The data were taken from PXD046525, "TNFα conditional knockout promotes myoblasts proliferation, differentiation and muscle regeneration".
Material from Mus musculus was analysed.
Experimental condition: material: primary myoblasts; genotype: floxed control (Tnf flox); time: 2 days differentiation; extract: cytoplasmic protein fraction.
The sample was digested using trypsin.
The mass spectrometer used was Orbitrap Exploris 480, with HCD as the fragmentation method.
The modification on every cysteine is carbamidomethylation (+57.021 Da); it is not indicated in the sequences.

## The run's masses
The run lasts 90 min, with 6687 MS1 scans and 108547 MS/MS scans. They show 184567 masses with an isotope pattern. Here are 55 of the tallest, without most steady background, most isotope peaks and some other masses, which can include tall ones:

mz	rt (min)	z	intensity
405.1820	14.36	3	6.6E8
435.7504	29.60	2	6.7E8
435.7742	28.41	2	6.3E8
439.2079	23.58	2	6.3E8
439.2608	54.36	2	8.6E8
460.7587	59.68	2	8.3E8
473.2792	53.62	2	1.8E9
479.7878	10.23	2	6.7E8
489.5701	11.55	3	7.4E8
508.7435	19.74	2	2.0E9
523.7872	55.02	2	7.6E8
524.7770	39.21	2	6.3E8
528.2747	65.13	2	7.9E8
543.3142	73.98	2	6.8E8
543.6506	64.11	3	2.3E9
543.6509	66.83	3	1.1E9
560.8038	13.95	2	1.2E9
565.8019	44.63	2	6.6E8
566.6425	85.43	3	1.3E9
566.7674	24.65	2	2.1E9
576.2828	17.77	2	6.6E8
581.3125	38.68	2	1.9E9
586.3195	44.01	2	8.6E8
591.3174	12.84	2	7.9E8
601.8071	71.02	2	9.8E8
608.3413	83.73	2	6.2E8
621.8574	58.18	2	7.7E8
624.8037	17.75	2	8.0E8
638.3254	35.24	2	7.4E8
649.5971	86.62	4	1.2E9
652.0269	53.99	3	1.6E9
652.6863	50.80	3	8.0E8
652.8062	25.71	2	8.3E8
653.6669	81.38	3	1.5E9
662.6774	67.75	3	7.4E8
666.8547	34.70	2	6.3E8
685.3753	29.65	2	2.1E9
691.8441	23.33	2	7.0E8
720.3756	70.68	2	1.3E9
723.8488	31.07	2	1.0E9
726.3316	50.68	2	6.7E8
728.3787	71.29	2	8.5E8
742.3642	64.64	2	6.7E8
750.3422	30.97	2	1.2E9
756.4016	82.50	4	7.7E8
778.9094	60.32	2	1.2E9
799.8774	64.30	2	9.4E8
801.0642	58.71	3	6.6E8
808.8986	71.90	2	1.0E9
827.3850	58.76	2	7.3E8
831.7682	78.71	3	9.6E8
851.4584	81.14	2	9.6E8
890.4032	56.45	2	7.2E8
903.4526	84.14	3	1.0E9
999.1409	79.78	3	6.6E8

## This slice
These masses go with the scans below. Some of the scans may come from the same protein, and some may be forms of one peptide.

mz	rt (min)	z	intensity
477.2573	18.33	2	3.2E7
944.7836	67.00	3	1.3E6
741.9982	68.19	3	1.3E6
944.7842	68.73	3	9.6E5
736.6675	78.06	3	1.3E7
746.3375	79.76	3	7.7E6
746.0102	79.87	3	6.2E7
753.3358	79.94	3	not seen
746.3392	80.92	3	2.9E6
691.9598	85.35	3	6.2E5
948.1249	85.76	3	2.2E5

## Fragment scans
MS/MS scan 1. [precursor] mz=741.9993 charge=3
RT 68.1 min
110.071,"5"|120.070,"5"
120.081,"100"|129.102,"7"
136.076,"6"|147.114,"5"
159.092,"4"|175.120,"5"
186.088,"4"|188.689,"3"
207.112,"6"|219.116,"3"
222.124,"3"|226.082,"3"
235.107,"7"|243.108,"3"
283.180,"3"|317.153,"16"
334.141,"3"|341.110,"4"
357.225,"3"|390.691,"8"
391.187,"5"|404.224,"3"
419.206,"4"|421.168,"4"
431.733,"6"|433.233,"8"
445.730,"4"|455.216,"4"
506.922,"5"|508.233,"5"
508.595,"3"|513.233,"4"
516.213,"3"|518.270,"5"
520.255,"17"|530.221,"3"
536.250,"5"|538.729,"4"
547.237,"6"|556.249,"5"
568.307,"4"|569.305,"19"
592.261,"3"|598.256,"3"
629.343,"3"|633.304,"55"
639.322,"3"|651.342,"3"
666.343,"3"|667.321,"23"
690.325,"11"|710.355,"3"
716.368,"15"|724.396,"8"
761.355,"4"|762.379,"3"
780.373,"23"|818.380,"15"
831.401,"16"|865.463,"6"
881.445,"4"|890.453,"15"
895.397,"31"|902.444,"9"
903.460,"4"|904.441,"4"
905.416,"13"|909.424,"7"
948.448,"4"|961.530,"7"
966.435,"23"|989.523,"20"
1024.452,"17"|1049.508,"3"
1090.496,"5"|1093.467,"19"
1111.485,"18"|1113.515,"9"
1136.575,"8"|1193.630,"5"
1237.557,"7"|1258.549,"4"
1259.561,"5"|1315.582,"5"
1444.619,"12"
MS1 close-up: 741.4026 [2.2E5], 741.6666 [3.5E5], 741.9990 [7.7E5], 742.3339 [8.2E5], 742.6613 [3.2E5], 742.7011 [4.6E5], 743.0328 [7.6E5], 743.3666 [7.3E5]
Best candidate: RDFTFNQDSFADFPDM[Oxidation]VR, 99%
From: Lysosomal alpha-glucosidase (Gaa, P70699)
Fragment annotation:
imm(F)	120.081
y5	633.304
y7	895.397
y8	966.435
b5	667.321
y6	780.373
y5-CH4SO	569.305
b9-H2O	1093.467
b9	1111.485
b8	1024.452
b4	520.255
y7-CH4SO	831.401
y5^2	317.153
b12	1444.619
y9	1113.515
y8-CH4SO	902.444
y6^2	390.691
b7	909.424
SF internal	235.107
SF-CO internal	207.112
b9-H2O^2	547.237
y4	536.250
b9^2	556.249
b6^2	391.187
y1	175.120
b10 13C	1259.561
y11	1315.582
b10	1258.549
b7^2	455.216
b3	419.206
y9-CH4SO	1049.508
y3-CH4SO	357.225
FAD internal	334.141
y10-NH3^2	592.261
NQ internal	243.108

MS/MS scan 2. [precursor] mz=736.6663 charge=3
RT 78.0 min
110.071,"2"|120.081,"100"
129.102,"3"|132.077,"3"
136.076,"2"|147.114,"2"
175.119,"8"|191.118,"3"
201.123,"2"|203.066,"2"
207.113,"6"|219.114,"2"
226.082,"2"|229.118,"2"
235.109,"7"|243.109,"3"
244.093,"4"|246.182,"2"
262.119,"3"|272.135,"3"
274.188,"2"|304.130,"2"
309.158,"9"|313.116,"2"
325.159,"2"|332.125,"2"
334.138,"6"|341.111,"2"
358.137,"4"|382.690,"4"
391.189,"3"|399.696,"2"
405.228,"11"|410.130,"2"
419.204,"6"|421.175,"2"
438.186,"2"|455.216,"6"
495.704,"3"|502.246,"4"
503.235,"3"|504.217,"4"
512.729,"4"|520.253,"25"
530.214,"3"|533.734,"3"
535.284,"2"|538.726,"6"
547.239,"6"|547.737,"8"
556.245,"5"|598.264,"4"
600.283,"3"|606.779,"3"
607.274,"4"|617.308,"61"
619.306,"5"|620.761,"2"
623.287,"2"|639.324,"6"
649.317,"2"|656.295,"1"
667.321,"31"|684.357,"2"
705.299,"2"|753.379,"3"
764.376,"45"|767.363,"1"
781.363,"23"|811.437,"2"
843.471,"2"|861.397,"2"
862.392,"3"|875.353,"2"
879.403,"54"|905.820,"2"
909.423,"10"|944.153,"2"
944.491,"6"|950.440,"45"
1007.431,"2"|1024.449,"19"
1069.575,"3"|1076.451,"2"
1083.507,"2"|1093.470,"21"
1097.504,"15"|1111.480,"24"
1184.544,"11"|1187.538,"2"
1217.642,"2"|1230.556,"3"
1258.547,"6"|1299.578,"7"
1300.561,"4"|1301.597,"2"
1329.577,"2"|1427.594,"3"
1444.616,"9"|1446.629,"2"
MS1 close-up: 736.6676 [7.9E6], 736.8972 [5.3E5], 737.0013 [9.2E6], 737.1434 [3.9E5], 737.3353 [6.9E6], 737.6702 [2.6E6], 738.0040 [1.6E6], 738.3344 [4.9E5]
Relative to scan 1, this peptide measures about 16.00 Da lighter. Shared peaks include that scan's b7, b7^2, b8, b9, b9^2, b10, b12 and y1. Moved by the same mass, divided by the ion's charge: scan 1's y5 to 617.308, y5^2 to 309.158, y6 to 764.376, y6^2 to 382.690, y7 to 879.403.
Best candidate: RDFTFNQDSFADFPDMVR, 99%
From: Lysosomal alpha-glucosidase (Gaa, P70699)
Fragment annotation:
imm(F)	120.081
y5	617.308
y7	879.403
y6	764.376
y8	950.440
b5	667.321
b4	520.253
b9	1111.480
b6	781.363
b9-H2O	1093.470
b8	1024.449
y9	1097.504
y10	1184.544
y3	405.228
b7	909.423
y5^2	309.158
b12	1444.616
b9-NH3^2	547.737
y1	175.119
y11	1299.578
SF internal	235.109
FAD internal	334.138
b10	1258.547
b3	419.204
SF-CO internal	207.113
b9-H2O^2	547.239
b7^2	455.216
a5	639.324
b9^2	556.245
b4-H2O	502.246
QD internal	244.093
b8^2	512.729
b8-NH3^2	504.217
y6^2	382.690
NQD internal	358.137
b6^2	391.189
NQ internal	243.109
y5-NH3	600.283
a10	1230.556
FA-CO internal	191.118
FN internal	262.119
b12-NH3	1427.594
b2	272.135
FA internal	219.114
b5-H2O^2	325.159
DS internal	203.066
a11	1301.597
b8-NH3	1007.431
DSFA internal	421.175
y2	274.188
b11	1329.577
y7-H2O	861.397
b11-H2O^2	656.295

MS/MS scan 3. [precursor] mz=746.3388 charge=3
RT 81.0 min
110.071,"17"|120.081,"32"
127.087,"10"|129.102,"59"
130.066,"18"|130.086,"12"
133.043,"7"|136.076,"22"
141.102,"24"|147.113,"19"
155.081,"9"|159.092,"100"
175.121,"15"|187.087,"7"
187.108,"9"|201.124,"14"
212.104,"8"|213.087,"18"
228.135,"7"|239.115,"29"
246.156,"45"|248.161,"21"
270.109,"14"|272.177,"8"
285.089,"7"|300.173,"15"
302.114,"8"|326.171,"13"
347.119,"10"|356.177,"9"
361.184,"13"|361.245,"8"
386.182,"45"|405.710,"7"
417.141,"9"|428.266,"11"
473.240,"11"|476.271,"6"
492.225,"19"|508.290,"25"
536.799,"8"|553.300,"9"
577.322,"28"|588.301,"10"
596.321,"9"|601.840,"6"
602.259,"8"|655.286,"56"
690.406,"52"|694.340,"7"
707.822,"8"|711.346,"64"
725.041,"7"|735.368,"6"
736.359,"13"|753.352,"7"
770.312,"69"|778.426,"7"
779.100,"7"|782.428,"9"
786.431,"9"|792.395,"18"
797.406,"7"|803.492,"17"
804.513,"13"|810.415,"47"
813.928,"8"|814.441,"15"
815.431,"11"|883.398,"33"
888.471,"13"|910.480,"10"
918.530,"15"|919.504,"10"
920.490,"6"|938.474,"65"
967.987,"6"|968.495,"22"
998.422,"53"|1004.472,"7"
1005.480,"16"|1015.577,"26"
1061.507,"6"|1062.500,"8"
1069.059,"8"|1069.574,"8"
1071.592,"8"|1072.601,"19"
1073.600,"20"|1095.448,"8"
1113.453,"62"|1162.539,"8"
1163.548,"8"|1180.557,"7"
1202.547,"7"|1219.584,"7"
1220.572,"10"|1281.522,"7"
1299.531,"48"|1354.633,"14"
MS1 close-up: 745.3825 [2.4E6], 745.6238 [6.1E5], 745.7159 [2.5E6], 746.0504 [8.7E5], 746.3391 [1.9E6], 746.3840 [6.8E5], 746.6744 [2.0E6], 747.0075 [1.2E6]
Best candidate: THFPLDVQWN[Deamidated]DLDYMDAR, 99%
From: Lysosomal alpha-glucosidase (Gaa, P70699)
Fragment annotation:
imm(W)	159.092
y6	770.312
b8	938.474
b6	711.346
y9	1113.453
y5	655.286
y8	998.422
y10	1299.531
b7	810.415
y2	246.156
b3	386.182
y7	883.398
imm(F)	120.081
b2	239.115
imm(Y)	136.076
y4	492.225
b7-H2O	792.395
imm(H)	110.071
y1	175.121
PLD internal	326.171
y3	361.184
FPLD internal	473.240
a8	910.480
b5	596.321
b6^2	356.177
PLDVQ internal	553.300
WN[Deamidated]D internal	417.141
y9-H2O	1095.448
WN[Deamidated] internal	302.114
VQ internal	228.135
y10-H2O	1281.522
b7^2	405.710

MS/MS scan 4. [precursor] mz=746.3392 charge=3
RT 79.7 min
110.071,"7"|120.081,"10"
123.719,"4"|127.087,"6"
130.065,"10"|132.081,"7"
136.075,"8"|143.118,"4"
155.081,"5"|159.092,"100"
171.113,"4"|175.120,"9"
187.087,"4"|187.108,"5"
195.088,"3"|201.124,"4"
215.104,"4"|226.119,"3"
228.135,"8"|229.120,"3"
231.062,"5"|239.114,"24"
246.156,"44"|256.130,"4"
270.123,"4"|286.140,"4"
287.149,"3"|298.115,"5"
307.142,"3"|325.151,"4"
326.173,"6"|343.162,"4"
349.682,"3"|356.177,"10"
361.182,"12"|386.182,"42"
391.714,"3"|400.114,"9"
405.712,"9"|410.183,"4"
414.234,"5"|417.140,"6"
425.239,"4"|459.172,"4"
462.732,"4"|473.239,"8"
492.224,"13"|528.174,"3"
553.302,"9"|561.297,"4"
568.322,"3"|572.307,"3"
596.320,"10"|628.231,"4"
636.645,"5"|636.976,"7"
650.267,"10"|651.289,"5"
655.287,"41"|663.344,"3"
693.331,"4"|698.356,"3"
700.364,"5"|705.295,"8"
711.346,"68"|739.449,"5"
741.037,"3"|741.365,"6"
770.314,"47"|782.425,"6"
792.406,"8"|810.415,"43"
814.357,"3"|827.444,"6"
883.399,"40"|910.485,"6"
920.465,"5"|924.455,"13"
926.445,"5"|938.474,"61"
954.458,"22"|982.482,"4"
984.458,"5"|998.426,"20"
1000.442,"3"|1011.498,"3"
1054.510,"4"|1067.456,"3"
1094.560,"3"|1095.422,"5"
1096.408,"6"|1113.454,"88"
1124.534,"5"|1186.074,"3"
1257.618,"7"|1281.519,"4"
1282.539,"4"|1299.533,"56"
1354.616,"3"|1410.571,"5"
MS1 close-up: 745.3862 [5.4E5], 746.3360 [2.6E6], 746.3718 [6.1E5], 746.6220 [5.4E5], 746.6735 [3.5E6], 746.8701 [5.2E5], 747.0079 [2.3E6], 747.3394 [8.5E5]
Same precursor as scan 3. The peaks in common include that scan's y3, y4, y5, y6, y7, y8, y9 and y10.
Best candidate: THFPLDVQWN[Deamidated]DLDYMDAR, 99%
From: Lysosomal alpha-glucosidase (Gaa, P70699)
Fragment annotation:
imm(W)	159.092
y9	1113.454
b6	711.346
b8	938.474
y10	1299.533
y6	770.314
y2	246.156
b7	810.415
b3	386.182
y5	655.287
y7	883.399
b2	239.114
y8	998.426
y4	492.224
y3	361.182
imm(F)	120.081
b6^2	356.177
y10^2	650.267
b5	596.320
y1	175.120
PLDVQ internal	553.302
b7^2	405.712
FPLD internal	473.239
y11-H2O^2	705.295
imm(Y)	136.075
b7-H2O	792.406
VQ internal	228.135
imm(H)	110.071
a8	910.485
PLD internal	326.173
WN[Deamidated]D internal	417.140
a7	782.425
b8-H2O	920.465
N[Deamidated]D internal	231.062
DV-CO internal	187.108
y11-NH3	1410.571
y10-H2O	1281.519
b6-H2O	693.331
LD-CO internal	201.124
PLDV internal	425.239
DVQ internal	343.162
N[Deamidated]DLD internal	459.172
DV internal	215.104
LD internal	229.120
b11	1354.616
a5	568.322

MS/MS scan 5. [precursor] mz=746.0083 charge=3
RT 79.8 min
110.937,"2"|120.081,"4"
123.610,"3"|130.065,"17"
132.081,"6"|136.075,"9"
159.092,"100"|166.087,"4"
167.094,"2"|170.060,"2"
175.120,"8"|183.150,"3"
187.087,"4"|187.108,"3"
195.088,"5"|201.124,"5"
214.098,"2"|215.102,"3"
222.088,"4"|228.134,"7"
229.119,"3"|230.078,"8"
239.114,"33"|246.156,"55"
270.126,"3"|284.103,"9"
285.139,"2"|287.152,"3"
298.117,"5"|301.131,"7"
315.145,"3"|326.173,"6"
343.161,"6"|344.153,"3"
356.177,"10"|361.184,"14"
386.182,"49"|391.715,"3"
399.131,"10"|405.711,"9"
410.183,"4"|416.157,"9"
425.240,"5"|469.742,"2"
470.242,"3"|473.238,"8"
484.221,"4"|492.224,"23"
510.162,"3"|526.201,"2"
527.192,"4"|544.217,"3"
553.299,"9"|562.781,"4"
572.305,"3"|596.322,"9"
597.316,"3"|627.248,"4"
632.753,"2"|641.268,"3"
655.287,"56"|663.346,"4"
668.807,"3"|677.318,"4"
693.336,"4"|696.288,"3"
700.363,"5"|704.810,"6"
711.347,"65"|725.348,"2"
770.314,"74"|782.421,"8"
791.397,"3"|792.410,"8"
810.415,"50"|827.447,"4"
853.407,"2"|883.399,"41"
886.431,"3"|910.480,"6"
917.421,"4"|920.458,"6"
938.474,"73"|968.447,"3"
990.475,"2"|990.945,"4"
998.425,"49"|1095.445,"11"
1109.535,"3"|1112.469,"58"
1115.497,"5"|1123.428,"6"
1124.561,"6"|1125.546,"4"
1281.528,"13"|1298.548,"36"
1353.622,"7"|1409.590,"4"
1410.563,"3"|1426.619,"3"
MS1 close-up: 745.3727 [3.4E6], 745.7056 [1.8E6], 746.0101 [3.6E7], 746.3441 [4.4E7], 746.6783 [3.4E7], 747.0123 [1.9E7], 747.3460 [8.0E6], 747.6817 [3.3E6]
Against scan 3, the neutral mass is about 0.99 Da lighter. Shared peaks include that scan's y1, y2, y3, y4, y5, y6, y7 and y8. Shifted by that mass: scan 3's y9 to 1112.469, y10 to 1298.548.
Best candidate: THFPLDVQWNDLDYMDAR, 99%
From: Lysosomal alpha-glucosidase (Gaa, P70699)
Fragment annotation:
imm(W)	159.092
y6	770.314
b8	938.474
b6	711.347
y9	1112.469
y5	655.287
y2	246.156
b7	810.415
b3	386.182
y8	998.425
y7	883.399
y10	1298.548
b2	239.114
y4	492.224
y3	361.184
y10-NH3	1281.528
y9-NH3	1095.445
b6^2	356.177
WND internal	416.157
b7^2	405.711
b5	596.322
PLDVQ internal	553.299
imm(Y)	136.075
b7-H2O	792.410
y1	175.120
FPLD internal	473.238
a7	782.421
ND internal	230.078
WN internal	301.131
b11	1353.622
VQ internal	228.134
b9	1124.561
b8-H2O	920.458
DVQ internal	343.161
PLD internal	326.173
a8	910.480
PLDV internal	425.240
LD-CO internal	201.124
y16-NH3^2	990.945
b6-H2O	693.336
y11-NH3	1409.590
imm(F)	120.081
b9^2	562.781
b11^2	677.318
DV-CO internal	187.108
LD internal	229.119
QW internal	315.145
y3-NH3	344.153
b11-NH3^2	668.807
QW-CO internal	287.152
y11	1426.619
DV internal	215.102
y10-NH3^2	641.268
b8^2 13C	470.242
QWND internal	544.217
b12-NH3^2	725.348
b8^2	469.742

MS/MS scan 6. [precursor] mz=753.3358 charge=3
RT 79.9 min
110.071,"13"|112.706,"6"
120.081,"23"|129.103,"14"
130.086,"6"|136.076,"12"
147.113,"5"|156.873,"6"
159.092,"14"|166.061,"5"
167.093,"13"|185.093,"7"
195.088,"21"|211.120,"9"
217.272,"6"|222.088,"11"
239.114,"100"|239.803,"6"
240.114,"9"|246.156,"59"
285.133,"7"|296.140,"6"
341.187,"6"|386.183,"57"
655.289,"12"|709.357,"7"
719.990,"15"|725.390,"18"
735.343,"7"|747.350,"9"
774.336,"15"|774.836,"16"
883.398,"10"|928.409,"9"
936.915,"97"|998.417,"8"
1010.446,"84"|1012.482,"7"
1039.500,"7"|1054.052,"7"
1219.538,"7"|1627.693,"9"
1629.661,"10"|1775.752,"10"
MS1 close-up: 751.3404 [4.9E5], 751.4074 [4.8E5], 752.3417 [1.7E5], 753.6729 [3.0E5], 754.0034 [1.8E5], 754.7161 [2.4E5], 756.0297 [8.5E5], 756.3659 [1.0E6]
Best candidate: THFPLDVQWNDLDYMDAR, carrying a sodium ion in place of a proton (+21.982 Da) at an undetermined site, 40%
From: Lysosomal alpha-glucosidase (Gaa, P70699), if the peptide is right
Fragment annotation:
b2	239.114
y15^2	936.915
y16^2	1010.446
y2	246.156
b3	386.183
imm(F)	120.081
y12^2 13C	774.836
y12^2	774.336
imm(W)	159.092
imm(H)	110.071
y5	655.289
imm(Y)	136.076
y7	883.398
y14	1775.752
y15-NH3^2	928.409
a2	211.120
b16-NH3^2	998.417
HF internal	285.133

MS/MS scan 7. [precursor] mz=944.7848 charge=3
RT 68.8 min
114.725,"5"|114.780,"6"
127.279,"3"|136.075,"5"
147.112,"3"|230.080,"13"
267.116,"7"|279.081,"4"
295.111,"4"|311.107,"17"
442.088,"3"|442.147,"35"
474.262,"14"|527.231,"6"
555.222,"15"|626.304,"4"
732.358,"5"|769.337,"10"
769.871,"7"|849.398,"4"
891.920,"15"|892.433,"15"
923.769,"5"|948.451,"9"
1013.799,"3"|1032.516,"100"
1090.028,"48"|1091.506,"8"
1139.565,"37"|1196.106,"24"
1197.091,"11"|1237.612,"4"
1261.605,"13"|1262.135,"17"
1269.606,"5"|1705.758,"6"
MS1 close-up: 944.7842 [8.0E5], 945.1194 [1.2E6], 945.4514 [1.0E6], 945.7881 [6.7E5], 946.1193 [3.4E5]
Best candidate: YM[Oxidation]MIVDPAISSAGPAGSYRPYDEGLR, 60%; or YMM[Oxidation]IVDPAISSAGPAGSYRPYDEGLR, 25%
From: Lysosomal alpha-glucosidase (Gaa, P70699)
Fragment annotation, taking the likeliest candidate:
y20^2	1032.516
y21^2	1090.028
y22^2	1139.565
b3	442.147
y23^2	1196.106
b2	311.107
y17^2	891.920
b4	555.222
y4	474.262
y24^2	1261.605
b6	769.337
y18^2	948.451
imm(Y)	136.075
y13-NH3^2	732.358
y10-H2O	1237.612
y7	849.398
M[Oxidation]M internal	279.081

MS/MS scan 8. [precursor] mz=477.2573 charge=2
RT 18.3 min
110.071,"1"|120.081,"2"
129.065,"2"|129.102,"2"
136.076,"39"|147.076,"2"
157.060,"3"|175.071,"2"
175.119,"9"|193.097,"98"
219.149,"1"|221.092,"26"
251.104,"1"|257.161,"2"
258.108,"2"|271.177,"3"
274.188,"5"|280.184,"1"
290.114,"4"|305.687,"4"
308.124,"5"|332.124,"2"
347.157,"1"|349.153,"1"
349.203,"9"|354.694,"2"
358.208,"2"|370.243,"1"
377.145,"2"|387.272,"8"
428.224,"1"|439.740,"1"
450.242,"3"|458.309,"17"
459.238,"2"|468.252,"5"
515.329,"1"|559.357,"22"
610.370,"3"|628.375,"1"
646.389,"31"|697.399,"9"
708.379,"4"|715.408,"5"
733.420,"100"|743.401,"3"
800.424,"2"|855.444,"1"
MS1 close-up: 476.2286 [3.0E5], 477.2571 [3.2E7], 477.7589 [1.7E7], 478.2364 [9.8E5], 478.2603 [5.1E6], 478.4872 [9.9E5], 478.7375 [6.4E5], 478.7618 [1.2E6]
Best candidate: GYSSTAIVR, 99%
From: Lysosomal alpha-glucosidase (Gaa, P70699)
Fragment annotation:
y7	733.420
a2	193.097
imm(Y)	136.076
y6	646.389
b2	221.092
y5	559.357
y4	458.309
y1	175.119
y3	387.272
b3	308.124
y7-H2O	715.408
parent-H2O^2	468.252
y2	274.188
b3-H2O	290.114
y5-H2O^2	271.177
SS-H2O internal	157.060
SS internal	175.071
SS-CO internal	147.076
y2-NH3	257.161
b4-H2O	377.145
y7-H2O^2	358.208
y6-H2O	628.375
SSTA internal	347.157
y3-NH3	370.243
YS internal	251.104
y8-H2O^2	439.740
y5^2	280.184

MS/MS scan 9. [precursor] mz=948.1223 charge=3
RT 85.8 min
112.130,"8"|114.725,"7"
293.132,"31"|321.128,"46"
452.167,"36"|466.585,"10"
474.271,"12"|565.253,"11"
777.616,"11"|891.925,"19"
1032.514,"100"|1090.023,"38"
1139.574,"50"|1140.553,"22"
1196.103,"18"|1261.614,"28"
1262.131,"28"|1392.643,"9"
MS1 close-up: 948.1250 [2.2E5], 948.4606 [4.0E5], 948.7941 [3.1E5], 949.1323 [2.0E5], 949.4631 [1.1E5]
Best candidate: [Delta:H(2)C(2)]-YMMIVDPAISSAGPAGSYRPYDEGLR, 40%
From: Lysosomal alpha-glucosidase (Gaa, P70699), if the peptide is right
Fragment annotation:
y20^2	1032.514
y22^2	1139.574
b2	321.128
y21^2	1090.023
b3	452.167
a2	293.132
y24^2	1261.614
y17^2	891.925
y23^2	1196.103
y4	474.271
b4	565.253

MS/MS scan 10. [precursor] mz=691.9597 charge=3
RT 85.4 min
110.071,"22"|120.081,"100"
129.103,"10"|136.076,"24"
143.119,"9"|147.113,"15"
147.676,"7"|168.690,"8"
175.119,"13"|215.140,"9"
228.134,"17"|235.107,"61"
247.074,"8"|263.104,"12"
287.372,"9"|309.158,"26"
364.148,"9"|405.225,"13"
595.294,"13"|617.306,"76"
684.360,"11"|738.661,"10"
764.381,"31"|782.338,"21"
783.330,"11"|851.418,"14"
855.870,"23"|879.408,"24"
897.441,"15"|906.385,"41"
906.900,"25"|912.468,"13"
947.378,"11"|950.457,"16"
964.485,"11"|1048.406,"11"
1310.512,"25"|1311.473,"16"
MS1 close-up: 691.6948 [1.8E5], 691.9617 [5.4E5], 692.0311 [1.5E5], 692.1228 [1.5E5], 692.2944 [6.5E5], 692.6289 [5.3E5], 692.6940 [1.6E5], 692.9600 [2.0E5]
Relative to scan 2, the neutral mass is about 134.12 Da lighter. Recurring here: that scan's y1, y3, y5, y5^2, y6, y7 and y8. Shifted by that mass: that scan's b12 to 1310.512 (b11 here).
Best candidate: DFTFNQDSFADFPDMVR with a sodium ion in place of a proton (+21.982 Da) (unlocalised), 90%
From: Lysosomal alpha-glucosidase (Gaa, P70699)
Fragment annotation:
imm(F)	120.081
y5	617.306
a2	235.107
y15^2	906.385
y6	764.381
y5^2	309.158
b11	1310.512
y7	879.408
y14^2	855.870
y13^2	782.338
y8	950.457
y1	175.119
y3	405.225
b2	263.104
b3	364.148
DM internal	247.074

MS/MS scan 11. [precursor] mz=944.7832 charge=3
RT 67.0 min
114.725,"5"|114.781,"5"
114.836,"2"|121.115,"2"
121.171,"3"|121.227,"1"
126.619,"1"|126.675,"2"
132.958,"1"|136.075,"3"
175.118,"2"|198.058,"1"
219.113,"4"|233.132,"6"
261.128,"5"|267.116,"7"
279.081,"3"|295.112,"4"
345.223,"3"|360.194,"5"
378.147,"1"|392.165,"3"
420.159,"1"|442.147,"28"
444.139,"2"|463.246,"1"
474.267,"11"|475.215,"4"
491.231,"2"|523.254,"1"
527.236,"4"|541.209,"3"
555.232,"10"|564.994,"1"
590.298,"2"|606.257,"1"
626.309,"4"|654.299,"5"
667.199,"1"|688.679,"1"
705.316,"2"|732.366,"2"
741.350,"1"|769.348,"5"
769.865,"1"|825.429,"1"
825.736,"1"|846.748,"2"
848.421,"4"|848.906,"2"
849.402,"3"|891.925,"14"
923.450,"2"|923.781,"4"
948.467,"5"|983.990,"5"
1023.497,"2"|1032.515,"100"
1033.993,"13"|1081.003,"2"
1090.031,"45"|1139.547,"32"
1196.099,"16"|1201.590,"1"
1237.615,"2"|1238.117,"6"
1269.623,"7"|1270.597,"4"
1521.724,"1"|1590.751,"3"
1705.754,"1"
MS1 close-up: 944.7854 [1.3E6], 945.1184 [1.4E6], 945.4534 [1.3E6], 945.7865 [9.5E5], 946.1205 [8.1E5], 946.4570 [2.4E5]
Best candidate: YMM[Oxidation]IVDPAISSAGPAGSYRPYDEGLR, 99%
From: Lysosomal alpha-glucosidase (Gaa, P70699)
Fragment annotation:
y20^2	1032.515
y21^2	1090.031
y22^2	1139.547
b3	442.147
y23^2	1196.099
y17^2	891.925
y4	474.267
b4	555.232
a2	267.116
y24^2	1269.623
M[Oxidation]I-CO internal	233.132
y18^2	948.467
y19^2	983.990
M[Oxidation]IV internal	360.194
b5	654.299
M[Oxidation]I internal	261.128
a4	527.236
parent-CH4SO^3 13C	923.781
b2	295.112
a5	626.309
y16^2	848.421
y7	849.402
MM[Oxidation] internal	279.081
MM[Oxidation]I internal	392.165
imm(Y)	136.075
y15-H2O	1590.751
y3	345.223
y21-H2O^2	1081.003
y1	175.118
b5-CH4SO	590.298
y20-H2O^2	1023.497
y10-H2O	1237.615
parent-CH4SO^3	923.450
y24^3	846.748
b4-CH4SO	491.231
b3-CH4SO	378.147

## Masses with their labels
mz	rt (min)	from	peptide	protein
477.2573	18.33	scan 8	GYSSTAIVR	Gaa
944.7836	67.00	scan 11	YMM[Oxidation]IVDPAISSAGPAGSYRPYDEGLR	Gaa
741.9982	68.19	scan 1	RDFTFNQDSFADFPDM[Oxidation]VR	Gaa
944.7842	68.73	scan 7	YM[Oxidation]MIVDPAISSAGPAGSYRPYDEGLR (site uncertain)	Gaa
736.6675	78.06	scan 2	RDFTFNQDSFADFPDMVR	Gaa
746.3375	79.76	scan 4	THFPLDVQWN[Deamidated]DLDYMDAR	Gaa
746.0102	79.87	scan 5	THFPLDVQWNDLDYMDAR	Gaa
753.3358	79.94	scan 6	THFPLDVQWNDLDYMDAR + a sodium ion in place of a proton (+21.982 Da) (site open) (only a guess)	Gaa, if the peptide is right
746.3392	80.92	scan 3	THFPLDVQWN[Deamidated]DLDYMDAR	Gaa
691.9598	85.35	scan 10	DFTFNQDSFADFPDMVR and a sodium ion in place of a proton (+21.982 Da), position not fixed by the fragments	Gaa
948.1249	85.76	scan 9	[Delta:H(2)C(2)]-YMMIVDPAISSAGPAGSYRPYDEGLR (only a guess)	Gaa, if the peptide is right

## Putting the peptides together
- Scans 1, 2, 3, 4, 5, 7, 8, 10 and 11: 5 peptides of Lysosomal alpha-glucosidase (Gaa, P70699). These scans cover residues 377-385, 394-429 and 438-463 of its 953 residues. Scans 6 and 9 may belong here too.